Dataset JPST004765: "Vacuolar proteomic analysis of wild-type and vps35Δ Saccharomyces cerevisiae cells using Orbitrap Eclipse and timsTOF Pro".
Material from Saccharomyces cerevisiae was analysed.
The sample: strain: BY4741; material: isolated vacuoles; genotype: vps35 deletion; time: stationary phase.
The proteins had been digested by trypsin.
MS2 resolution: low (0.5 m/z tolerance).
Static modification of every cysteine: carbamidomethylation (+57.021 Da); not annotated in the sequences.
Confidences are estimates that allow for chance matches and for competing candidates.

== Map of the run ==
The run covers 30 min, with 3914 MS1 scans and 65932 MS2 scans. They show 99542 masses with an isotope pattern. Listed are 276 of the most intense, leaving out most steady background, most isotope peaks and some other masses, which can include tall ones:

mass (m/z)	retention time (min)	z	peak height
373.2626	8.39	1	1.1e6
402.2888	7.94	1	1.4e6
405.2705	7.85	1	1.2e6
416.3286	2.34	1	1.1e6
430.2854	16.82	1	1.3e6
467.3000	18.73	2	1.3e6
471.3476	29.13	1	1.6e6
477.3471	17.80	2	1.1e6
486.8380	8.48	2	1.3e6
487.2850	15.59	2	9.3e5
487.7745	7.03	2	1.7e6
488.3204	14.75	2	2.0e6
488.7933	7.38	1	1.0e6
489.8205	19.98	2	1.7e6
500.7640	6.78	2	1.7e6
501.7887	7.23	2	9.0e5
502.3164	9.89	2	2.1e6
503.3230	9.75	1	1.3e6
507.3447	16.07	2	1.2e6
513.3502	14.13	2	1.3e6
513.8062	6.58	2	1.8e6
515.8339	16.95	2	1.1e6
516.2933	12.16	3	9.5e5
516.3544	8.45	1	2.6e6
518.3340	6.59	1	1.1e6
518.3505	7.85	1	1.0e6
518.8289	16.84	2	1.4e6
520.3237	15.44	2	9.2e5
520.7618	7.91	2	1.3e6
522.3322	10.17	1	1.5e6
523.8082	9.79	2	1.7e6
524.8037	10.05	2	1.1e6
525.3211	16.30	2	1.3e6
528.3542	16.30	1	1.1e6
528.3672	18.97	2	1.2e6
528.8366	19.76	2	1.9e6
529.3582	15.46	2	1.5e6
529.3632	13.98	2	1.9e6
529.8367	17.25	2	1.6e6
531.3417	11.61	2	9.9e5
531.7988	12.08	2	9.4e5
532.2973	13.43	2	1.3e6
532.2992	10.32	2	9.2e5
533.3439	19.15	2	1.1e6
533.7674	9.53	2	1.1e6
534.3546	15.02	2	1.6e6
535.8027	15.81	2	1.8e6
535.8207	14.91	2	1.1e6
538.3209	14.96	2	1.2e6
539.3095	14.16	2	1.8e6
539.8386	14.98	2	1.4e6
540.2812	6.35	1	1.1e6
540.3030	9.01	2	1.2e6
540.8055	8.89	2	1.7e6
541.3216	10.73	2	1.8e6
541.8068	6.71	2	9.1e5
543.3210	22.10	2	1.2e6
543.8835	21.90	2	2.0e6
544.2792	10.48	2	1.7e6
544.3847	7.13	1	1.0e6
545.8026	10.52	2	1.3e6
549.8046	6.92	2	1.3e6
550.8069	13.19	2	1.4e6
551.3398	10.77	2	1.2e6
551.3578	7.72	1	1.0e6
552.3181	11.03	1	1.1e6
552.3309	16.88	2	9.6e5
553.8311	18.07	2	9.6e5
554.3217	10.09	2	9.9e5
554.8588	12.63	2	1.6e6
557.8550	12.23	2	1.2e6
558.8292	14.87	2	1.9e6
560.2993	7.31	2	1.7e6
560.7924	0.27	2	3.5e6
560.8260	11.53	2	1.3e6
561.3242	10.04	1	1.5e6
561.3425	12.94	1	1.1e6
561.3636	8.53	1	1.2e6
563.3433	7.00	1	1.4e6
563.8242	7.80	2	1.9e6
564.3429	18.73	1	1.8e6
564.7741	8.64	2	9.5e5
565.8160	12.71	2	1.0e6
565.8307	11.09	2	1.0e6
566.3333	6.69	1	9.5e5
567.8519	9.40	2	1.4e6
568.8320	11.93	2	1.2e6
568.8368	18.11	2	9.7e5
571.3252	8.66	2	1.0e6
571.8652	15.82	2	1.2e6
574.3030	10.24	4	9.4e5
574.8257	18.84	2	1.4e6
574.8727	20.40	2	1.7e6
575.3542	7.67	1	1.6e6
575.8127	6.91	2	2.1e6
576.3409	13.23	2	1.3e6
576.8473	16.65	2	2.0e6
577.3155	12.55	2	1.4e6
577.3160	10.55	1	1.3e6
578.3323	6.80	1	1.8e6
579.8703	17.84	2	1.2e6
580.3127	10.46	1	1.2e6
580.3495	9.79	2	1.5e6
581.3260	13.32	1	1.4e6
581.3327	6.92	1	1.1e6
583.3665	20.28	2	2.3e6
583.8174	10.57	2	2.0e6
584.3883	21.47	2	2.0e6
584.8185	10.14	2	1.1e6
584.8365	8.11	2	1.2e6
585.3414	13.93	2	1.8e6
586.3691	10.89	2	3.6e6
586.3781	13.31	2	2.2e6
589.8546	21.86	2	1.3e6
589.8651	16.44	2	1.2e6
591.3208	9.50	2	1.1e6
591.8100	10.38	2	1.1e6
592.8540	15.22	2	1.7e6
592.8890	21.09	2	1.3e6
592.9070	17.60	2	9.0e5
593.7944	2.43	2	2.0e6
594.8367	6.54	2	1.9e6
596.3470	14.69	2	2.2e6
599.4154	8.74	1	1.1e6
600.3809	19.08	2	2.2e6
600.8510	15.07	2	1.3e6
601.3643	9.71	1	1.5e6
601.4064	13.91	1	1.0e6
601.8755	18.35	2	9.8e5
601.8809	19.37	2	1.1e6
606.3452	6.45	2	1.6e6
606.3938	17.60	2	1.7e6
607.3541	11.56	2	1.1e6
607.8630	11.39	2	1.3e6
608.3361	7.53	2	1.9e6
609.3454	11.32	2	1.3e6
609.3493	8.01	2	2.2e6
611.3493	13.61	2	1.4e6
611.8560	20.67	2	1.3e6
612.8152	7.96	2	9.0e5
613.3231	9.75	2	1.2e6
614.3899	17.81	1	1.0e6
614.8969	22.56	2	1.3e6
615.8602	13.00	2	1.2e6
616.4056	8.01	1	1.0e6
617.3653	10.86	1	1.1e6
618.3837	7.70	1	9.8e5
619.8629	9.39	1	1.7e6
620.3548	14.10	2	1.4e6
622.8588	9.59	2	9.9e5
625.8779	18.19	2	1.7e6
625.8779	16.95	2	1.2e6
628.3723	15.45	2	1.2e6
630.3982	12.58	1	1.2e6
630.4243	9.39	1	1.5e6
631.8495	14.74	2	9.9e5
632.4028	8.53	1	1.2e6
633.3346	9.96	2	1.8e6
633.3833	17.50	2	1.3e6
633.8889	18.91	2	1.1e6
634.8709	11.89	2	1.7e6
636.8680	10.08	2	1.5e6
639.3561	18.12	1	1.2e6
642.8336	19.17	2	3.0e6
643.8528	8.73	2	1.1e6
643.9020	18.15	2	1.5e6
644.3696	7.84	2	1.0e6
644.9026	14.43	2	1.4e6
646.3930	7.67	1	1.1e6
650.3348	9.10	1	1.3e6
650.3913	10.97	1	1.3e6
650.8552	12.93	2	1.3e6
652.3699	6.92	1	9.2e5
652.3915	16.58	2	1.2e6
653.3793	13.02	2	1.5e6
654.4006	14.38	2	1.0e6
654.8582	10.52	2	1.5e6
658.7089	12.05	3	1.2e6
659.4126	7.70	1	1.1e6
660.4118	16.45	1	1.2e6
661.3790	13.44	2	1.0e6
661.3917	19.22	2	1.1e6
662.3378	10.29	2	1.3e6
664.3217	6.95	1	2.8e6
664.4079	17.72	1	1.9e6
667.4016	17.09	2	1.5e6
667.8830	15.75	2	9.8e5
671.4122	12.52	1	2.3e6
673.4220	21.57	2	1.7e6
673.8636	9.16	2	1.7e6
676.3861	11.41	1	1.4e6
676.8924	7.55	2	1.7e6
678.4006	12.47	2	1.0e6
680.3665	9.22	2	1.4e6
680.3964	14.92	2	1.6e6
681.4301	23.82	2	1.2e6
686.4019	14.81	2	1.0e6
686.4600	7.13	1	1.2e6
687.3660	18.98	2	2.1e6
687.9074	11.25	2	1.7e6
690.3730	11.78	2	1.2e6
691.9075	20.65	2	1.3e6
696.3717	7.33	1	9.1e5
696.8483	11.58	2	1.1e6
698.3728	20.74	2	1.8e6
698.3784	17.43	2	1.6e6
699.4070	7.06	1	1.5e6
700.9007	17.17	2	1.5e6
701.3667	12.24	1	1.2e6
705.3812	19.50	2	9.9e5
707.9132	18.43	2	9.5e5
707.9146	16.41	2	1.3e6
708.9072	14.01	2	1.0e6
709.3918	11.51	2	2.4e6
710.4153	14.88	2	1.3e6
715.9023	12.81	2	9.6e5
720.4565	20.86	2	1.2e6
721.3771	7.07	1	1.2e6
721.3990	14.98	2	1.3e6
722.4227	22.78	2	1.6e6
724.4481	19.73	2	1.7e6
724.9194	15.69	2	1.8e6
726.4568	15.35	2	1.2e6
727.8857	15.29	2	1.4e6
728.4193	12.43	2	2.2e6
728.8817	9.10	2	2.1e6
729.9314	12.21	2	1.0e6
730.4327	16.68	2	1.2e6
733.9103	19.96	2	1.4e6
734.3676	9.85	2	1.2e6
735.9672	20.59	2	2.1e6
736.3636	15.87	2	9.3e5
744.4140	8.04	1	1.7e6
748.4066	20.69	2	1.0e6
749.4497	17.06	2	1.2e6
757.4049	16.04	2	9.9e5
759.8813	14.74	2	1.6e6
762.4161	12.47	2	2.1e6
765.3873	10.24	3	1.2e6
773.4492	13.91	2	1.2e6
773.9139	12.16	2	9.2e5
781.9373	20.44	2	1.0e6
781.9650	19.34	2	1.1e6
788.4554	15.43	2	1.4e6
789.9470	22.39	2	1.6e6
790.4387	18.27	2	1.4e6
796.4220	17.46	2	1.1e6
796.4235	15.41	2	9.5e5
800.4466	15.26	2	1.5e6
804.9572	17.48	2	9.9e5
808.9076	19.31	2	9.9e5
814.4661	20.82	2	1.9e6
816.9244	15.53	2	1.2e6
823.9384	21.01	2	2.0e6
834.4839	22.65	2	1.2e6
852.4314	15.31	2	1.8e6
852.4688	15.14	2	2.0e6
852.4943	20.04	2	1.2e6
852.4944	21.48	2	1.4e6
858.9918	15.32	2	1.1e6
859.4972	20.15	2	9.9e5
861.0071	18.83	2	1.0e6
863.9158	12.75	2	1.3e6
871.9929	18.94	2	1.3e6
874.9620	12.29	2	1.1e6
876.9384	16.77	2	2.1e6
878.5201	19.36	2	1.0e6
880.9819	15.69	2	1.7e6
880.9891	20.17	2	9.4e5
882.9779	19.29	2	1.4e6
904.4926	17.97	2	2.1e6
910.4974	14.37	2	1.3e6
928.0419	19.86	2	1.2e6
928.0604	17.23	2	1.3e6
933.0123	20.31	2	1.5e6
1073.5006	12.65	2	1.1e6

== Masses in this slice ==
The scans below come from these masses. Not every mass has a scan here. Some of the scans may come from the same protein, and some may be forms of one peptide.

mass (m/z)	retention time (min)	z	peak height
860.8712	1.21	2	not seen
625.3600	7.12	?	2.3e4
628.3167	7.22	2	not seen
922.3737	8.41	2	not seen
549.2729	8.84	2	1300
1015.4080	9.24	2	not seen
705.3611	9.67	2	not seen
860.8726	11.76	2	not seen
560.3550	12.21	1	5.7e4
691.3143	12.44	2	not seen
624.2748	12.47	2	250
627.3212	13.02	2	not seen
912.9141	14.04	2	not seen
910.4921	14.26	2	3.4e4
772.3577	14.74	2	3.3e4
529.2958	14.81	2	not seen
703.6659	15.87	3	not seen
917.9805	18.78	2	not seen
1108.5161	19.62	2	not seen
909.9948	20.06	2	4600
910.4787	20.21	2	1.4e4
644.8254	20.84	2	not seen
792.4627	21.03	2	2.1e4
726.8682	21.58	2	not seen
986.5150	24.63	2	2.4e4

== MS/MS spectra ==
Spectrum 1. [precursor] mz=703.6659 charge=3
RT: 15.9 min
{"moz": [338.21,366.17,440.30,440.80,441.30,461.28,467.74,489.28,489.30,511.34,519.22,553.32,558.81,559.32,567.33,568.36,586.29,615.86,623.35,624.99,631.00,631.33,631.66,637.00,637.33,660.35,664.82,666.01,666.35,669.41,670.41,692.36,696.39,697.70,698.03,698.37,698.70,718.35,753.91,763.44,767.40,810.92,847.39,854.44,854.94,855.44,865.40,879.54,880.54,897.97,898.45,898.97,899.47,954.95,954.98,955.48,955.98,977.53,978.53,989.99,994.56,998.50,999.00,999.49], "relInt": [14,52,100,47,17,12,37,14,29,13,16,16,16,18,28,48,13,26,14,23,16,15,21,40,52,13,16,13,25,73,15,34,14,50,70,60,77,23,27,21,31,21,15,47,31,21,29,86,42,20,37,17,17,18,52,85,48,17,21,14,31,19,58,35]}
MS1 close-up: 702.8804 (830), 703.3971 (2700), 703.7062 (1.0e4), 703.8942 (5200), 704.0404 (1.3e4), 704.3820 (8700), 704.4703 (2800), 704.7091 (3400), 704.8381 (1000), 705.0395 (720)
Peaks accounted for:
489.30 → b5
511.34 → y4
568.36 → y5
586.29 → b6-H2O
615.86 → b11(2+)
637.33 → y17(3+)
669.41 → y6
670.41 → y6 isotope
696.39 → y12(2+)
698.03 → precursor-H2O(3+)
718.35 → b7
810.92 → y14(2+)
847.39 → b8-H2O
854.44 → y15(2+)
865.40 → b8
879.54 → y8
880.54 → y8 isotope
897.97 → y16(2+)
954.98 → y17(2+)
994.56 → y9
998.50 → y18(2+)
Plausible peptides:
#1 LSNSSDNFSYDPLTGHINK | confident
Protein: ER membrane protein complex subunit 1 (EMC1, P25574)

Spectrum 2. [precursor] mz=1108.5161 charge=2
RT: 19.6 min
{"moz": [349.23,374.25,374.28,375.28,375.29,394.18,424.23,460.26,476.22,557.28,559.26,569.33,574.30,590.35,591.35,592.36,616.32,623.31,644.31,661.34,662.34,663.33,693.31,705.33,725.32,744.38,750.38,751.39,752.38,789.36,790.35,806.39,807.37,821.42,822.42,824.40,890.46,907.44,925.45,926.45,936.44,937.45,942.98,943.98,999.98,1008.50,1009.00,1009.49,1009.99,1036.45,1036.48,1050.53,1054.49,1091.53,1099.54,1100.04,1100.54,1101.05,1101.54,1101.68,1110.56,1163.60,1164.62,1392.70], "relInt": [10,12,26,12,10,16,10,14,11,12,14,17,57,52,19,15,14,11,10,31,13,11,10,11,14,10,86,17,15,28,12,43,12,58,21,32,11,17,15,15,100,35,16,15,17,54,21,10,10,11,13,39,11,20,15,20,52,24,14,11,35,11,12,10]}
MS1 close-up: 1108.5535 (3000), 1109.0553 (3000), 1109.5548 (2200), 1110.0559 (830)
Peaks accounted for:
374.28 → y3
460.26 → b4
557.28 → b5-NH3
574.30 → b5
590.35 → y5
591.35 → y5 isotope
644.31 → b6-NH3
661.34 → b6
662.34 → b6 isotope
750.38 → y6
751.39 → y6 isotope
806.39 → b7-H2O
821.42 → y7
822.42 → y7 isotope
824.40 → b7
907.44 → b8-H2O
925.45 → b8
936.44 → y8
937.45 → y8 isotope
942.98 → y16(2+)
1008.50 → y17(2+)
1036.48 → b9-H2O
1054.49 → b9
1099.54 → precursor-H2O(2+)
1392.70 → y12
Plausible peptides:
#1 SIMQNSYTELLDACSEQVK | confident
Protein: UBX domain-containing protein 3 (UBX3, Q12229)

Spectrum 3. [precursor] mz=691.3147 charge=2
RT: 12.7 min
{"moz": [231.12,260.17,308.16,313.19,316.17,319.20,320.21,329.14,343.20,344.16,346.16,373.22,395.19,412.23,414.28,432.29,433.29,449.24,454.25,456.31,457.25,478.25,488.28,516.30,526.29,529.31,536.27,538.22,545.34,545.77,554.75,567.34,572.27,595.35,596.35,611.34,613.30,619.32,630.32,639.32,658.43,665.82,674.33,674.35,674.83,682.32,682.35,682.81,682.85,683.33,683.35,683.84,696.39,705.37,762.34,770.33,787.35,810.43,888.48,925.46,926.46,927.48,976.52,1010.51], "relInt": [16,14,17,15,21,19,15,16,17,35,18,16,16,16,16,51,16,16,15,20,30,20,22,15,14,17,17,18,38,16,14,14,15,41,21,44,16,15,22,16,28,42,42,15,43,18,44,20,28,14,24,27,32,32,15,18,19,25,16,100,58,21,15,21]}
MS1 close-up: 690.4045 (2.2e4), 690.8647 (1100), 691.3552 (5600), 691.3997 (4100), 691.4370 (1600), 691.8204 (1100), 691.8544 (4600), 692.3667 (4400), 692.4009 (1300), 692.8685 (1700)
Peaks accounted for:
316.17 → a3
319.20 → y3
344.16 → b3
414.28 → y4-H2O
432.29 → y4
433.29 → y4 isotope
457.25 → b4
572.27 → b5
595.35 → y5
596.35 → y5 isotope
682.35 → precursor-H2O(2+)
696.39 → y6
770.33 → b7-NH3
787.35 → b7
810.43 → y7
925.46 → y8
926.46 → y8 isotope
Plausible peptides:
#1 DNNLDNTYLN(deam)GK | fairly confident
Protein: Nucleoporin NUP145 (NUP145, P49687)

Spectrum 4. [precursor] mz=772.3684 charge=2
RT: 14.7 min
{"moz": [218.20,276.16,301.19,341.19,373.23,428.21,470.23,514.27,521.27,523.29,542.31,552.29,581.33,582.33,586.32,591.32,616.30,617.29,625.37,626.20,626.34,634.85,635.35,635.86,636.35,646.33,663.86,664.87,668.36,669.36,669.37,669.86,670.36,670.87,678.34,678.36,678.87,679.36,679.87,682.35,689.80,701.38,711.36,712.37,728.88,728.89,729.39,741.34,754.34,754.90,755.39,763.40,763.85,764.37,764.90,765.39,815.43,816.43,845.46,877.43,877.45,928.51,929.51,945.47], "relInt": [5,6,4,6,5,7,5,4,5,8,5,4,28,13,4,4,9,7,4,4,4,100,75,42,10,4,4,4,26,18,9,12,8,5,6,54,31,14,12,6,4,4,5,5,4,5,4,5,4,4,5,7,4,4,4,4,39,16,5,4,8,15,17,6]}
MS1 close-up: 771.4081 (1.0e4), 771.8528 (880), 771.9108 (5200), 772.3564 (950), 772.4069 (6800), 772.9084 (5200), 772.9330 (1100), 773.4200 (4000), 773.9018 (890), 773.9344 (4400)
Peaks accounted for:
276.16 → b3
373.23 → b4
470.23 → b5-NH3
581.33 → y5
582.33 → y5 isotope
586.32 → y10(2+)
616.30 → b6
634.85 → y11(2+)
668.36 → y6
678.36 → y12(2+)
701.38 → a7
711.36 → b7-H2O
712.37 → b7-NH3
728.89 → y13(2+)
729.39 → b7
815.43 → y7
816.43 → y7 isotope
928.51 → y8
945.47 → b9-H2O
Plausible peptides:
#1 STSPNEIFSPSYSK | confident
Protein: Nucleoporin NUP145 (NUP145, P49687)

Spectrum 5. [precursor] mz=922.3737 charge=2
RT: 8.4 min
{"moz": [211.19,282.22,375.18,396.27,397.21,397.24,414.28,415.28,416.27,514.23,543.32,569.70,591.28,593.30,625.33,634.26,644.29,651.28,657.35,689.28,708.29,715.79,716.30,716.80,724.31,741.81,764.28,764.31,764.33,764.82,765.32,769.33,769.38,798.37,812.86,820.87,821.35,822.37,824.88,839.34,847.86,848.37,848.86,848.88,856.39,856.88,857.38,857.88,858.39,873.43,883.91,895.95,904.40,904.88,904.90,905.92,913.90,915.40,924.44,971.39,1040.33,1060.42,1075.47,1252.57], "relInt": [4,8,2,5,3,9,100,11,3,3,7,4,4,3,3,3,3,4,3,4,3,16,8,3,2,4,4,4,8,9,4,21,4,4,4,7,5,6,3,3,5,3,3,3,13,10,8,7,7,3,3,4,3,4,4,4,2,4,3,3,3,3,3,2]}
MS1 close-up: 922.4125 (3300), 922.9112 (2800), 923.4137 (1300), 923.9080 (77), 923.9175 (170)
Peaks accounted for:
396.27 → y4-H2O
397.24 → b3
414.28 → y4
415.28 → y4 isotope
543.32 → y5
657.35 → y6
715.79 → b12(2+)
769.33 → b6
856.39 → a7 or y8-NH3
873.43 → y8
971.39 → b8
1040.33 → b9-H2O
1075.47 → y10
Plausible peptides:
#1 HMQDEQDSSENEPIAN | confident
Protein: Nucleoporin NUP145 (NUP145, P49687)

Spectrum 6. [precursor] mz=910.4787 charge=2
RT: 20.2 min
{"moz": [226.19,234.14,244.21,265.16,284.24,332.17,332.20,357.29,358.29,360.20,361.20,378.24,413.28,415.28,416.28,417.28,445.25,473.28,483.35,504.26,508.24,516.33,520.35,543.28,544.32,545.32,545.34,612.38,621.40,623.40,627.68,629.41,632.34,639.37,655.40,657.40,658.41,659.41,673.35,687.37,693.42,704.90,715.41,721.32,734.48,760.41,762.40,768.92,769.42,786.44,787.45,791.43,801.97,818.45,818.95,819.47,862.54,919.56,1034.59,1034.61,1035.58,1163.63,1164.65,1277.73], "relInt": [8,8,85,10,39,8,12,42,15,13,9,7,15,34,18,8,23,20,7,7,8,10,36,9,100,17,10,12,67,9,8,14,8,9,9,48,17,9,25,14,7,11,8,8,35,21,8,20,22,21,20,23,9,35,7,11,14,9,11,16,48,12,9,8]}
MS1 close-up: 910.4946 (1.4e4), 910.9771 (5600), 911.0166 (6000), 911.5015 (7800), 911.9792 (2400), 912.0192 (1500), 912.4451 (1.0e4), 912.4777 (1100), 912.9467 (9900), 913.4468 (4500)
Peaks accounted for:
226.19 → y2-H2O
244.21 → y2
284.24 → b3
357.29 → y3
358.29 → y3 isotope
415.28 → b4
516.33 → a5
520.35 → y4
544.32 → b5
545.32 → b5 isotope
621.40 → y5
629.41 → a6
639.37 → b6-H2O
657.40 → b6
658.41 → b6 isotope
734.48 → y6
768.92 → y13(2+)
786.44 → b7
818.45 → y14(2+)
862.54 → y7
919.56 → y8
1034.61 → y9
1163.63 → y10
1164.65 → y10 isotope
Plausible peptides:
#1 AIVMELEN(deam)GQITYIPK | confident
Protein: ER membrane protein complex subunit 1 (EMC1, P25574)

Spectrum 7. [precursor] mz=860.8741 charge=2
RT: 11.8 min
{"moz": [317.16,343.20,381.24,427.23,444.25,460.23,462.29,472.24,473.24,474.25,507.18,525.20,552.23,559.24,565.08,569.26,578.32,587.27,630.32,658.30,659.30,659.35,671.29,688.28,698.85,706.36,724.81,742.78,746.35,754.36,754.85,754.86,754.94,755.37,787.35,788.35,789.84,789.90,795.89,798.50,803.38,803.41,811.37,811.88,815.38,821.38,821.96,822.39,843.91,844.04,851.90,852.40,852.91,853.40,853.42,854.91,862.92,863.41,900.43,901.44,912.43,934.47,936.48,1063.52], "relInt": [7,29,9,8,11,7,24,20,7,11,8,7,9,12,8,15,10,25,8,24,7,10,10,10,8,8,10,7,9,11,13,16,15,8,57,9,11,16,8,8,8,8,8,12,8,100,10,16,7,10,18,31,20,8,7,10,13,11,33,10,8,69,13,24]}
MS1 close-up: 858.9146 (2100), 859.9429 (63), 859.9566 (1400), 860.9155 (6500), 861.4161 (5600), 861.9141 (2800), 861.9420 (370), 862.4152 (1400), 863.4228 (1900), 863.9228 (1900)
Peaks accounted for:
343.20 → b3
444.25 → a4 or y4-H2O
462.29 → y4
472.24 → b4
473.24 → b4 isotope
569.26 → b5-H2O
587.27 → b5
630.32 → a6
658.30 → b6
659.30 → b6 isotope
706.36 → y6
754.36 → y13(2+)
787.35 → b7
788.35 → b7 isotope
803.38 → y7-H2O
811.37 → y14(2+)
821.38 → y7
851.90 → precursor-H2O(2+)
900.43 → b8
901.44 → b8 isotope
934.47 → y8
1063.52 → y9
Plausible peptides:
#1 VNEEDAEIDEDDLSK | confident
Protein: Nucleoporin NUP145 (NUP145, P49687)

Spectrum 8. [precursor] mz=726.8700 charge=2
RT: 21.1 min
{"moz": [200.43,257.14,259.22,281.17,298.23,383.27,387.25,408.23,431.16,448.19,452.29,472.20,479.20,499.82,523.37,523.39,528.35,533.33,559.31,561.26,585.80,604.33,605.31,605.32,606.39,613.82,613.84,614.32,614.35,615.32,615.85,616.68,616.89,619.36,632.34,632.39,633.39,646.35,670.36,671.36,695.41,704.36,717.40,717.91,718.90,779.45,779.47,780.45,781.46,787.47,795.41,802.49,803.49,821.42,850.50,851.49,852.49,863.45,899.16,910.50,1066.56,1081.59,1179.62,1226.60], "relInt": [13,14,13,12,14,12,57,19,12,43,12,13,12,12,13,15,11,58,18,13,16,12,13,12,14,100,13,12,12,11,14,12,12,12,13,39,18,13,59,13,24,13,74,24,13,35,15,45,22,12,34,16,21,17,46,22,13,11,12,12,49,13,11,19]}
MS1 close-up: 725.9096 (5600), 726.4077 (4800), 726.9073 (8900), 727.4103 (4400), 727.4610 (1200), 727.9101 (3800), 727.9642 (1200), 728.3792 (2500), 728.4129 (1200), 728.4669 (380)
Peaks accounted for:
387.25 → b3
533.33 → y4
613.82 → y10(2+)
614.35 → y5-H2O
632.39 → y5
633.39 → y5 isotope
646.35 → a6
670.36 → y11(2+)
717.40 → precursor-H2O(2+)
779.45 → y6
803.49 → b7-H2O
821.42 → b7
850.50 → y7
851.49 → y7 isotope
1066.56 → y9
1226.60 → y10
Plausible peptides:
#1 ILCSEAFVNMIR | confident
Protein: UBX domain-containing protein 3 (UBX3, Q12229)

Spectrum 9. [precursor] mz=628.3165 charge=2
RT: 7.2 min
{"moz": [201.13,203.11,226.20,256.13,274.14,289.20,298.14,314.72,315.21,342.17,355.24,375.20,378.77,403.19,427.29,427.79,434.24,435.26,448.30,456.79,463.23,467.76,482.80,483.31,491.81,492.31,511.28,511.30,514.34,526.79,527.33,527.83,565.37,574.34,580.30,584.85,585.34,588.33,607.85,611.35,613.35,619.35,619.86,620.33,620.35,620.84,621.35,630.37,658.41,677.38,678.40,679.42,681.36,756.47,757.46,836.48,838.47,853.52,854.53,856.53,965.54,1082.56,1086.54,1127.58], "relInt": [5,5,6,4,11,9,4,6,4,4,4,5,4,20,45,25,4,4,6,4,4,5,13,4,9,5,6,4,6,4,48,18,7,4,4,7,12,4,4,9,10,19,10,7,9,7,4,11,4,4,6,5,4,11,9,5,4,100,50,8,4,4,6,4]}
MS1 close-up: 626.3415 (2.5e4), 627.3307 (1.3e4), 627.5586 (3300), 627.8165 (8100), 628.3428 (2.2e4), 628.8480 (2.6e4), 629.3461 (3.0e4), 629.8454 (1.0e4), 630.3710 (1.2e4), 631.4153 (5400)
Peaks accounted for:
203.11 → b2
256.13 → b3-H2O
274.14 → b3
289.20 → y2
375.20 → a4
378.77 → y6(2+)
403.19 → b4
427.29 → y7(2+)
482.80 → y8-H2O(2+)
491.81 → y8(2+)
514.34 → y4-NH3
527.33 → y9(2+)
584.85 → y10(2+)
611.35 → y5-NH3 or b6-NH3
619.35 → precursor-H2O(2+)
756.47 → y6
836.48 → y7-NH3
838.47 → b8
853.52 → y7
854.53 → y7 isotope
965.54 → y8-NH3
Plausible peptides:
#1 SDAEPKPIENR | confident
Protein: Nucleoporin NUP145 (NUP145, P49687)

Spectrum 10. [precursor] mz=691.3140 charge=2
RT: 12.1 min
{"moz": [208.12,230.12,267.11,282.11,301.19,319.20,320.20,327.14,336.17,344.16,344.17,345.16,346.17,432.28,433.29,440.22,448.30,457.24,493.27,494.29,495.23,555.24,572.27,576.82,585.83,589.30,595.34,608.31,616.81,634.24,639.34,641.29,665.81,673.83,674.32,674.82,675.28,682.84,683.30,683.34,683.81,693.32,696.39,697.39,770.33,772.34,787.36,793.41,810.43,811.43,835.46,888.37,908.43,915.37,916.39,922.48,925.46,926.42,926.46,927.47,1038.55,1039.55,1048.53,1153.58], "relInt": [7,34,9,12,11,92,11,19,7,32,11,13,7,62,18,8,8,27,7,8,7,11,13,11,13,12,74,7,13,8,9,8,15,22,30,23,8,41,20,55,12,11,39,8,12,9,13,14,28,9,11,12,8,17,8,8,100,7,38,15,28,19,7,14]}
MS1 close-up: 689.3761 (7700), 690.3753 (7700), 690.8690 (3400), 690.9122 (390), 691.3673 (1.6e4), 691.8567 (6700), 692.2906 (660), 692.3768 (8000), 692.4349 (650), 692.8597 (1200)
The same precursor as scan 3. Shared peaks include that scan's b5, b7, y3, y4, y5, y6, y7 and y8.
Peaks accounted for:
230.12 → b2
301.19 → y3-H2O
319.20 → y3
327.14 → b3-NH3
344.16 → b3
432.28 → y4
433.29 → y4 isotope
440.22 → b4-NH3
457.24 → b4
555.24 → b5-NH3
572.27 → b5
576.82 → y10(2+)
595.34 → y5
696.39 → y6
697.39 → y6 isotope
770.33 → b7-NH3
787.36 → b7
793.41 → y7-NH3
810.43 → y7
811.43 → y7 isotope
908.43 → y8-NH3
922.48 → a8
925.46 → y8
926.42 → y8 isotope
1038.55 → y9
1039.55 → y9 isotope
Plausible peptides:
#1 DNNLDNTYLN(deam)GK | fairly confident
Protein: Nucleoporin NUP145 (NUP145, P49687)

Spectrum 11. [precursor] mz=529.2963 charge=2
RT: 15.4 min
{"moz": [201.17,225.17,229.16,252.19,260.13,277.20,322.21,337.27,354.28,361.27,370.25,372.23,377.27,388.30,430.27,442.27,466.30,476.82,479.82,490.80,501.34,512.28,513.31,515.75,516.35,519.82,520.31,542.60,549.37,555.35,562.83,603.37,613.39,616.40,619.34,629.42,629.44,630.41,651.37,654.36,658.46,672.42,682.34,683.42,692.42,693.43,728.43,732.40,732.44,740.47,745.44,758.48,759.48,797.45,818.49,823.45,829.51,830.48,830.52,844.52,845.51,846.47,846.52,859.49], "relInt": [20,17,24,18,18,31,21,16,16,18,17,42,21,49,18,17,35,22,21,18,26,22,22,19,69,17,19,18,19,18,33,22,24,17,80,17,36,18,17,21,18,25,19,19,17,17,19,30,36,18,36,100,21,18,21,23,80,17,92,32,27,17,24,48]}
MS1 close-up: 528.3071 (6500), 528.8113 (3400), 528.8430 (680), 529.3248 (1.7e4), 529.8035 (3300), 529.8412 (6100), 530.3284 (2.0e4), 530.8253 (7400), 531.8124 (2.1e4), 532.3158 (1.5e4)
Peaks accounted for:
201.17 → a2
229.16 → b2
370.25 → y3-H2O
388.30 → y3
516.35 → y4
520.31 → precursor-H2O(2+)
629.44 → y5
630.41 → y5 isotope
740.47 → y6-H2O
758.48 → y6
759.48 → y6 isotope
829.51 → y7
830.48 → y7 isotope
Plausible peptides:
#1 DLAELQLQK | confident
Protein: Nucleoporin NUP145 (NUP145, P49687)

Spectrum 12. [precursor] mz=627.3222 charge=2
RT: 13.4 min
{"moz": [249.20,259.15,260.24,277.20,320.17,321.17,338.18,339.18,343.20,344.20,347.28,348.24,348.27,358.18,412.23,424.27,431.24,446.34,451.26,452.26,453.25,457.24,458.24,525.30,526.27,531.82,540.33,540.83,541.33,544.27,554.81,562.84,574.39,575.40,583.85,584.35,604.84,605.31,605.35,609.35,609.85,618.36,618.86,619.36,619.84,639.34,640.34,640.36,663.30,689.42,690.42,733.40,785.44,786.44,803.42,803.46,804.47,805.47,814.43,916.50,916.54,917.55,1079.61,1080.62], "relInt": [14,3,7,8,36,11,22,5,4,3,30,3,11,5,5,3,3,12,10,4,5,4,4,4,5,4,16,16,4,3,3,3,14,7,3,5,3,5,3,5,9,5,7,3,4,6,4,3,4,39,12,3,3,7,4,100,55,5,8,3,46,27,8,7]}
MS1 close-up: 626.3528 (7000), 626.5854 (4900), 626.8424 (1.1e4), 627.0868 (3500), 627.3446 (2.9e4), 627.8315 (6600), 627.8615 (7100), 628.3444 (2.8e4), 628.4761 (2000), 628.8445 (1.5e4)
Peaks accounted for:
260.24 → y2
320.17 → b3-H2O
338.18 → b3
347.28 → y3
446.34 → y4
451.26 → b4
452.26 → b4 isotope
540.33 → y9(2+)
574.39 → y5
583.85 → y10(2+)
618.36 → precursor-H2O(2+)
663.30 → b6-NH3
689.42 → y6
690.42 → y6 isotope
785.44 → y7-H2O
786.44 → y7-NH3
803.46 → y7
804.47 → y7 isotope
916.54 → y8
917.55 → y8 isotope
1079.61 → y9
1080.62 → y9 isotope
Plausible peptides:
#1 SSYLNDQVSIK | confident
Protein: ER membrane protein complex subunit 1 (EMC1, P25574)

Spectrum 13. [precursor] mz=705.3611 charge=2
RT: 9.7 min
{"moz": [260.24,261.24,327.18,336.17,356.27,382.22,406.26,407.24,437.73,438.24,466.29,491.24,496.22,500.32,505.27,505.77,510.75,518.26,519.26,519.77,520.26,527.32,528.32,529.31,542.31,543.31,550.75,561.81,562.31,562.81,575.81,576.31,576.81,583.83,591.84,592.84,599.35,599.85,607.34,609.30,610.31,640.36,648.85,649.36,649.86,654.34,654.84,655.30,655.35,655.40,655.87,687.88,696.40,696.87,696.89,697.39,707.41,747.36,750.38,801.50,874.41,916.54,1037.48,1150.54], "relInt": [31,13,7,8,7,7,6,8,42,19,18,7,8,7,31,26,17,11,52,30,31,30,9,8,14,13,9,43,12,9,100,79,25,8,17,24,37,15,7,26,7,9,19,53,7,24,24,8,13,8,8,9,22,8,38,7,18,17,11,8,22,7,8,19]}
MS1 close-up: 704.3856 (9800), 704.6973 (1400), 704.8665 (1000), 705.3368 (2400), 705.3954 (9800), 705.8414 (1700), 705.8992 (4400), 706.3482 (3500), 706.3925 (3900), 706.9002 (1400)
Peaks accounted for:
260.24 → y2
356.27 → y3-NH3
437.73 → b7(2+)
466.29 → a4
518.26 → y4-H2O or y8-H2O(2+)
519.26 → b8(2+) or y4-NH3
527.32 → y8(2+)
575.81 → b9(2+)
591.84 → y9(2+)
609.30 → b5
610.31 → b5 isotope
648.85 → y10(2+)
696.40 → precursor-H2O(2+)
801.50 → y6
874.41 → b7
916.54 → y7
1037.48 → b8
1150.54 → b9
Plausible peptides:
#1 LNEHDHQYLIK | confident
Protein: ER membrane protein complex subunit 1 (EMC1, P25574)

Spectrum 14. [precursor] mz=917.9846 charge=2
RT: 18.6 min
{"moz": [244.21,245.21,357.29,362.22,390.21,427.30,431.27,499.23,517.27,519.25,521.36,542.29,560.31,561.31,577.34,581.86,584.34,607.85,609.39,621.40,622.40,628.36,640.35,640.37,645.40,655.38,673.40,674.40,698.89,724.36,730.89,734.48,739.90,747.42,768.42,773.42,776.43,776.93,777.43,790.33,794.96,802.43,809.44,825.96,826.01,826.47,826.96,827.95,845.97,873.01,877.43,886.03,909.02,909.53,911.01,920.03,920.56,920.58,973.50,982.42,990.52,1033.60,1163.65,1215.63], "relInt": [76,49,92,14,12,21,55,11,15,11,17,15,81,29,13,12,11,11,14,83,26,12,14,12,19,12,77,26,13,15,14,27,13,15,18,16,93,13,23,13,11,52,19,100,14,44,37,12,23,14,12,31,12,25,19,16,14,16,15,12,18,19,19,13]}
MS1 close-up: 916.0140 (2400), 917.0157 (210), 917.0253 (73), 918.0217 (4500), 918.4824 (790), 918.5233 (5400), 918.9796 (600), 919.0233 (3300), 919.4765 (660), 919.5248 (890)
Against scan 6, the neutral mass is about 15.01 Da heavier. Shared peaks include that scan's y2, y3, y5 and y6. Shifted by that mass, divided by the ion's charge: scan 6's y13(2+) to 776.43, y14(2+) to 825.96.
Peaks accounted for:
244.21 → y2
357.29 → y3
431.27 → b4
542.29 → b5-H2O
560.31 → b5
561.31 → b5 isotope
581.86 → y10(2+)
621.40 → y5
622.40 → y5 isotope
645.40 → a6
655.38 → b6-H2O
673.40 → b6
674.40 → b6 isotope
734.48 → y6
776.43 → y13(2+)
802.43 → b7
825.96 → y14(2+)
909.02 → precursor-H2O(2+)
973.50 → b9
1033.60 → y9
Plausible peptides:
#1 AIVM(ox)ELENGQITYIPK | confident
Protein: ER membrane protein complex subunit 1 (EMC1, P25574)

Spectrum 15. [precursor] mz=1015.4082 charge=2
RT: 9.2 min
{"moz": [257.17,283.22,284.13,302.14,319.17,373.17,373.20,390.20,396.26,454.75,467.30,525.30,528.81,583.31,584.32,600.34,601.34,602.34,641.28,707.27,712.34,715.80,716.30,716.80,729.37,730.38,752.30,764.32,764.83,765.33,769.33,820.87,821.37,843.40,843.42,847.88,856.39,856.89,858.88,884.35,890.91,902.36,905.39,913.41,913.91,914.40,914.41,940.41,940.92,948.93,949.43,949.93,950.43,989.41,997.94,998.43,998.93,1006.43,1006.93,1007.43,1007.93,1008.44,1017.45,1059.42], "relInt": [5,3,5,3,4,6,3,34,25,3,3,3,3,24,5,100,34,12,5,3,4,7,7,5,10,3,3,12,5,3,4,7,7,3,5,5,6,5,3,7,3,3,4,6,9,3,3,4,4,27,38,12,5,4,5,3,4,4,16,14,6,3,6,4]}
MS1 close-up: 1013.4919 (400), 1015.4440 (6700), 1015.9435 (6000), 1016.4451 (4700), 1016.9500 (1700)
Relative to scan 5, the neutral mass is about 186.07 Da heavier. Shared peaks include scan 5's b6. Shifted by that mass: that scan's y4 to 600.34 (y6 here), y5 to 729.37 (y7 here), y6 to 843.42 (y8 here), y8 to 1059.42 (y10 here).
Peaks accounted for:
302.14 → y3-NH3
319.17 → y3
373.17 → y4-NH3
390.20 → y4
583.31 → y6-NH3
584.32 → y6-NH3 isotope
600.34 → y6
601.34 → y6 isotope
641.28 → b5
712.34 → y7-NH3
729.37 → y7
730.38 → y7 isotope
752.30 → b6-NH3
764.32 → b13(2+)
769.33 → b6
843.42 → y8
884.35 → b7
948.93 → b17(2+)
1059.42 → y10
Plausible peptides:
#1 HMQDEQDSSENEPIANAD | confident
Protein: Nucleoporin NUP145 (NUP145, P49687)

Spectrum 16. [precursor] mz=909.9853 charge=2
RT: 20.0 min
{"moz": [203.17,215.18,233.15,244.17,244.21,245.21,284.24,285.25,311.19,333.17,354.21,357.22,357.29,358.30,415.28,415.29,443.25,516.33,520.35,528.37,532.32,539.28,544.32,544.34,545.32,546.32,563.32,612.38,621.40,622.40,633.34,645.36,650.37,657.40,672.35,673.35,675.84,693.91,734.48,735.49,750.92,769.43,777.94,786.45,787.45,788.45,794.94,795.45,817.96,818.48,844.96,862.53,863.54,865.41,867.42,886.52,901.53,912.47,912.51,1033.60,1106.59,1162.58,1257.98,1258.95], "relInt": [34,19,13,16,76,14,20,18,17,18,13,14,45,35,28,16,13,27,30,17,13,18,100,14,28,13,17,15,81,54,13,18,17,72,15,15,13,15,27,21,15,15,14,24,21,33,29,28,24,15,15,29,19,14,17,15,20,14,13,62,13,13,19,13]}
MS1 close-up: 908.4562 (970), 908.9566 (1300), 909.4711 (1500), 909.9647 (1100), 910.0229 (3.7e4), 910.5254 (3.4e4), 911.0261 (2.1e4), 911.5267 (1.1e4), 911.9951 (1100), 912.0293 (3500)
Against scan 6, this peptide measures about 0.99 Da lighter. Shared peaks include that scan's b7, y2, y3, y4, y5, y6, y7 and y14(2+).
Peaks accounted for:
244.21 → y2
284.24 → b3
357.29 → y3
415.28 → b4
516.33 → a5
520.35 → y4
544.32 → b5
621.40 → y5
657.40 → b6
734.48 → y6
786.45 → b7
817.96 → y14(2+)
862.53 → y7
863.54 → y7 isotope
1033.60 → y9
1162.58 → y10
Plausible peptides:
#1 AIVMELENGQITYIPK | confident
Protein: ER membrane protein complex subunit 1 (EMC1, P25574)

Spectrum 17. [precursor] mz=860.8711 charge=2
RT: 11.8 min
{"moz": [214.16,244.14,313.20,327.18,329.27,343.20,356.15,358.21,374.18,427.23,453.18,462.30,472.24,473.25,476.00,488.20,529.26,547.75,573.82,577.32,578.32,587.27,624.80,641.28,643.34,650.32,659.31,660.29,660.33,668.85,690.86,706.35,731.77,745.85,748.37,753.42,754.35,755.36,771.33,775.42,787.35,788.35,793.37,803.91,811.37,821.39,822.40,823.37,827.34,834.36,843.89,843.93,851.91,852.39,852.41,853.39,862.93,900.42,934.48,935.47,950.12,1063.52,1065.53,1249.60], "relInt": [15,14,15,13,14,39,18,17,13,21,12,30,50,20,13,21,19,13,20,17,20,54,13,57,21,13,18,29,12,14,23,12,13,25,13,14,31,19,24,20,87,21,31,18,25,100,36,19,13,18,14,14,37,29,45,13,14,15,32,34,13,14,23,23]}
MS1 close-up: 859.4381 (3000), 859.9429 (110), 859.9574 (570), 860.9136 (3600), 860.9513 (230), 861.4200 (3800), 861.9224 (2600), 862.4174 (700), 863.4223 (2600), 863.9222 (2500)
The same precursor as scan 7 and at about the same time. The peaks in common include that scan's b8, y4, y6, y7, y8, y9, y13(2+) and y14(2+).
Peaks accounted for:
214.16 → b2
329.27 → y3-H2O
343.20 → b3
462.30 → y4
472.24 → b4
473.25 → b4 isotope
577.32 → y5
587.27 → b5
641.28 → b6-NH3
706.35 → y6
754.35 → y13(2+)
787.35 → b7
788.35 → b7 isotope
811.37 → y14(2+)
821.39 → y7
822.40 → y7 isotope
851.91 → precursor-H2O(2+)
900.42 → b8
934.48 → y8
1063.52 → y9
1249.60 → y11
Plausible peptides:
#1 VNEEDAEIDEDDLSK | confident
Protein: Nucleoporin NUP145 (NUP145, P49687)

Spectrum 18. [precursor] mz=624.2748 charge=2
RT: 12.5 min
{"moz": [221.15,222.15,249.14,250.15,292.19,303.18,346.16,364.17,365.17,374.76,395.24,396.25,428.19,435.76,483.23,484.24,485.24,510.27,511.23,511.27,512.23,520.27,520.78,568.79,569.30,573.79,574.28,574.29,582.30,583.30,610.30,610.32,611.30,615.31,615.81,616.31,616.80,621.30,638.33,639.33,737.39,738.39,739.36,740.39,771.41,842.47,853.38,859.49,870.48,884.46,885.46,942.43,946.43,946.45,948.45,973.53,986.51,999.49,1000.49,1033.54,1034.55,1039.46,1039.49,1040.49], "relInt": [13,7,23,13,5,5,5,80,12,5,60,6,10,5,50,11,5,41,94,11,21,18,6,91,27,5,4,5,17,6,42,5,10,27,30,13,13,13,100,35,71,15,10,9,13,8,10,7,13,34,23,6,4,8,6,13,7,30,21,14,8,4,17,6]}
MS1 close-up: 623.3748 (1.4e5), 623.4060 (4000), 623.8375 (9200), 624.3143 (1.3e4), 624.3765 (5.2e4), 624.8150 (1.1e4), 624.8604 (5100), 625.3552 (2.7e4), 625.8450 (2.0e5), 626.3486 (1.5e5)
Peaks accounted for: nothing assigned
Plausible peptides: no confident match

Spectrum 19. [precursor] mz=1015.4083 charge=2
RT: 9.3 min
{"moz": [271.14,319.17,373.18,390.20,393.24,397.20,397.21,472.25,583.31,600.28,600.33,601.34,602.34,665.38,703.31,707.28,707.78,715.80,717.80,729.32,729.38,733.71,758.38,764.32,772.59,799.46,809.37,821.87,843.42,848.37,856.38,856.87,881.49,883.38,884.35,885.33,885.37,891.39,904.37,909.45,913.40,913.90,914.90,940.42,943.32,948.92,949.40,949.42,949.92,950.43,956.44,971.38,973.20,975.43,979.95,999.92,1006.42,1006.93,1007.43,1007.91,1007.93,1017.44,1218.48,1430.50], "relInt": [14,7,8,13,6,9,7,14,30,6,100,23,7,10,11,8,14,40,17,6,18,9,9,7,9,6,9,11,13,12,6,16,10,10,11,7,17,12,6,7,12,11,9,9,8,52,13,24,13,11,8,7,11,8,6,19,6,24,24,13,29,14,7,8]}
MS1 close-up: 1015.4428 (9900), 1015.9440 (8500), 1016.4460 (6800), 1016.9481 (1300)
The same precursor as scan 15 and at about the same time. Recurring here: that scan's b7, b13(2+), b17(2+), y3, y4, y6, y7 and y8.
Peaks accounted for:
319.17 → y3
373.18 → y4-NH3
390.20 → y4
397.20 → b3
583.31 → y6-NH3
600.33 → y6
601.34 → y6 isotope
715.80 → b12(2+)
729.38 → y7
764.32 → b13(2+)
843.42 → y8
856.38 → a7
884.35 → b7
885.33 → b7 isotope
943.32 → a8
948.92 → b17(2+)
971.38 → b8
1006.42 → precursor-H2O(2+)
1430.50 → b12
Plausible peptides:
#1 HMQDEQDSSENEPIANAD | confident
Protein: Nucleoporin NUP145 (NUP145, P49687)

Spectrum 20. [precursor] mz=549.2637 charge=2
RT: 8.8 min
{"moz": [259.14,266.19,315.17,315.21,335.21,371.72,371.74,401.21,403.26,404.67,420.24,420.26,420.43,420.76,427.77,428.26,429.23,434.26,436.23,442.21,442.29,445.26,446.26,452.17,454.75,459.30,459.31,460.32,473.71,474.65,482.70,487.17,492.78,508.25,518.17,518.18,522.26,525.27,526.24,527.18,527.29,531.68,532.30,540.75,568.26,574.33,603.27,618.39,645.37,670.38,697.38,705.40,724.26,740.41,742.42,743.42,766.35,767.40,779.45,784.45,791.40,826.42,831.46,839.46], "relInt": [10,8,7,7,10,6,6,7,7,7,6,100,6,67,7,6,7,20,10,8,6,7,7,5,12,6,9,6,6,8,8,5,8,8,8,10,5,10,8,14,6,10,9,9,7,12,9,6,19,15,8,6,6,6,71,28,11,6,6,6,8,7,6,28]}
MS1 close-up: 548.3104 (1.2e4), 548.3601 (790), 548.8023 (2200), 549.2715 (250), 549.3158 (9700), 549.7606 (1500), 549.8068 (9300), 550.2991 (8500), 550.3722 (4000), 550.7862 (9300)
Peaks accounted for:
259.14 → b2
371.74 → y7(2+)
420.26 → y8(2+)
442.29 → y4-NH3
459.31 → y4
574.33 → y5
645.37 → y6
742.42 → y7
743.42 → y7 isotope
839.46 → y8
Plausible peptides:
#1 EEPPADLNGR | confident
Protein: UBX domain-containing protein 3 (UBX3, Q12229)

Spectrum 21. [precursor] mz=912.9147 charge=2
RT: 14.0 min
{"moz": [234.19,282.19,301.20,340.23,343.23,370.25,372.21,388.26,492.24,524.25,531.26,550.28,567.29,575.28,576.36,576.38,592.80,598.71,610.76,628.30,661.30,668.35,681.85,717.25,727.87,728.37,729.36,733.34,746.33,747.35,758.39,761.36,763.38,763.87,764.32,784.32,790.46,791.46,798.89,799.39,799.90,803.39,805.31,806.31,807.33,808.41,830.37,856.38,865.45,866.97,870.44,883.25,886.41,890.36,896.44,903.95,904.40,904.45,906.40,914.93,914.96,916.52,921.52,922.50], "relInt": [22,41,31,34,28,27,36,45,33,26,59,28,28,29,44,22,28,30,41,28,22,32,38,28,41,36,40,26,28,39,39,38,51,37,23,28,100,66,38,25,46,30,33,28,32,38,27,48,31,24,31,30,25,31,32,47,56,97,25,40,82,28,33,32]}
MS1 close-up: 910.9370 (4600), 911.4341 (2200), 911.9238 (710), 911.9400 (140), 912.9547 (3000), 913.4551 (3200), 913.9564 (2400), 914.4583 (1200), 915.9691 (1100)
Peaks accounted for:
234.19 → y2
282.19 → b3-H2O
343.23 → a4
531.26 → b5
575.28 → y5
727.87 → y12(2+)
763.38 → y13(2+)
790.46 → y7
791.46 → y7 isotope
798.89 → y14(2+)
805.31 → b7
886.41 → b8-H2O
903.95 → precursor-H2O(2+)
921.52 → y8
Plausible peptides:
#1 EVAACCNVMSQEIVSK | confident
Protein: Nucleoporin NUP145 (NUP145, P49687)

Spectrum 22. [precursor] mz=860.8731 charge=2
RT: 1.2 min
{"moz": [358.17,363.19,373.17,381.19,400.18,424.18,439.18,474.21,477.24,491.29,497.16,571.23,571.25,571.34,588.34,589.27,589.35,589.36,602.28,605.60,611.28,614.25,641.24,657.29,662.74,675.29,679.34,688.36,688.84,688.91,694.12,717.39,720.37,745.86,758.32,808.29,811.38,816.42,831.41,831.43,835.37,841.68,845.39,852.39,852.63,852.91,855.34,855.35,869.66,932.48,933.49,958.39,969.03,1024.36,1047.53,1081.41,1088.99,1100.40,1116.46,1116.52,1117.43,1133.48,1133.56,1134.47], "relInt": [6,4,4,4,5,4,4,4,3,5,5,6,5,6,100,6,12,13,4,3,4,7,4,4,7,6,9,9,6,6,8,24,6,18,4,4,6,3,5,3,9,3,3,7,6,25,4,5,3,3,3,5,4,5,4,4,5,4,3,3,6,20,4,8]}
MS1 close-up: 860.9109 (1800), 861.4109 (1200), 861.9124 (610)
Peaks accounted for:
373.17 → y3-NH3
491.29 → y4
571.23 → b5-NH3
588.34 → y5
589.27 → y5 isotope
657.29 → b6-H2O
675.29 → b6
679.34 → y12-H2O(2+)
688.36 → y12(2+)
717.39 → y6
745.86 → y13(2+)
831.41 → y7
932.48 → y8
1133.48 → b10 or y10
Plausible peptides:
#1 TEDQNSNTNEPTQSR | confident
Protein: UBX domain-containing protein 3 (UBX3, Q12229)

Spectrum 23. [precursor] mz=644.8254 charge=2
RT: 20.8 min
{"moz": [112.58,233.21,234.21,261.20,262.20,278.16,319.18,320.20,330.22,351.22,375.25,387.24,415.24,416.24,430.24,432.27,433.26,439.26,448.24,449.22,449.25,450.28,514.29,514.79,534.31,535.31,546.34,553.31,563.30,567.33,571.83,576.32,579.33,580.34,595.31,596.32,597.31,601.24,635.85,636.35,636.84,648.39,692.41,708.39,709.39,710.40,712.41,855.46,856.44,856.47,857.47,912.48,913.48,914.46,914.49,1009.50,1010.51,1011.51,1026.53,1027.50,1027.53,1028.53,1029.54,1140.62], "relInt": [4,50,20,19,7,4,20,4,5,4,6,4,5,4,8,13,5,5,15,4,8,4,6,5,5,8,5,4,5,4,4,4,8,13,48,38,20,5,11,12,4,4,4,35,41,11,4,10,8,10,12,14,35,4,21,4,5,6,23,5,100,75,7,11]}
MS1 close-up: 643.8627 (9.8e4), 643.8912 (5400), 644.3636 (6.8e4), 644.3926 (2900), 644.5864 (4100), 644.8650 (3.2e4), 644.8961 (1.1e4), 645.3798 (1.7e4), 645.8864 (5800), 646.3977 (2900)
Peaks accounted for:
233.21 → a2
261.20 → b2
375.25 → y3
432.27 → y7-H2O(2+)
514.79 → y8(2+)
635.85 → precursor-H2O(2+)
1009.50 → b8-H2O
1011.51 → y8-NH3
1027.53 → b8
1028.53 → y8
1029.54 → y8 isotope
Plausible peptides:
#1 FLFDDIYLDK | fairly confident
Protein: a variant or close relative of Nucleoporin NUP145 (NUP145, P49687)

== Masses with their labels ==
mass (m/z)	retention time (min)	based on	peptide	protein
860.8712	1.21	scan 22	TEDQNSNTNEPTQSR	UBX3
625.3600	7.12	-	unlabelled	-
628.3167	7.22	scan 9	SDAEPKPIENR	NUP145
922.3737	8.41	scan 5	HMQDEQDSSENEPIAN	NUP145
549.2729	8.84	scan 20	EEPPADLNGR	UBX3
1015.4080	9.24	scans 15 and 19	HMQDEQDSSENEPIANAD	NUP145
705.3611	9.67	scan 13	LNEHDHQYLIK	EMC1
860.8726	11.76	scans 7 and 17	VNEEDAEIDEDDLSK	NUP145
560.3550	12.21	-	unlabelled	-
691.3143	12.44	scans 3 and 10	DNNLDNTYLN(deam)GK	NUP145
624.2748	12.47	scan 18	unlabelled	-
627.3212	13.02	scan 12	SSYLNDQVSIK	EMC1
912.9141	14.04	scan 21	EVAACCNVMSQEIVSK	NUP145
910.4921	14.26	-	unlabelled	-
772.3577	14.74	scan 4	STSPNEIFSPSYSK	NUP145
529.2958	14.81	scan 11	DLAELQLQK	NUP145
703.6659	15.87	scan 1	LSNSSDNFSYDPLTGHINK	EMC1
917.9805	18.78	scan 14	AIVM(ox)ELENGQITYIPK	EMC1
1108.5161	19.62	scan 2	SIMQNSYTELLDACSEQVK	UBX3
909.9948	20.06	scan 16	AIVMELENGQITYIPK	EMC1
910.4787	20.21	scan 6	AIVMELEN(deam)GQITYIPK	EMC1
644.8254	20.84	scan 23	FLFDDIYLDK	a variant or close relative of NUP145
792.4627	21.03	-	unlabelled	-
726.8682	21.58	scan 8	ILCSEAFVNMIR	UBX3
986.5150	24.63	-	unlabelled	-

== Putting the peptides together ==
- Scans 1, 6, 12, 13, 14 and 16: 4 peptides of ER membrane protein complex subunit 1 (EMC1, P25574). These scans cover residues 139-149, 385-395, 572-590 and 620-635 of its 760 residues.
- Scans 2, 8, 20 and 22: 4 peptides of UBX domain-containing protein 3 (UBX3, Q12229). These scans cover residues 24-48, 163-181 and 202-213 of its 455 residues.
- Scans 3, 4, 5, 7, 9, 10, 11, 15, 17, 19, 21 and 23: 9 peptides of Nucleoporin NUP145 (NUP145, P49687) or of its close relatives.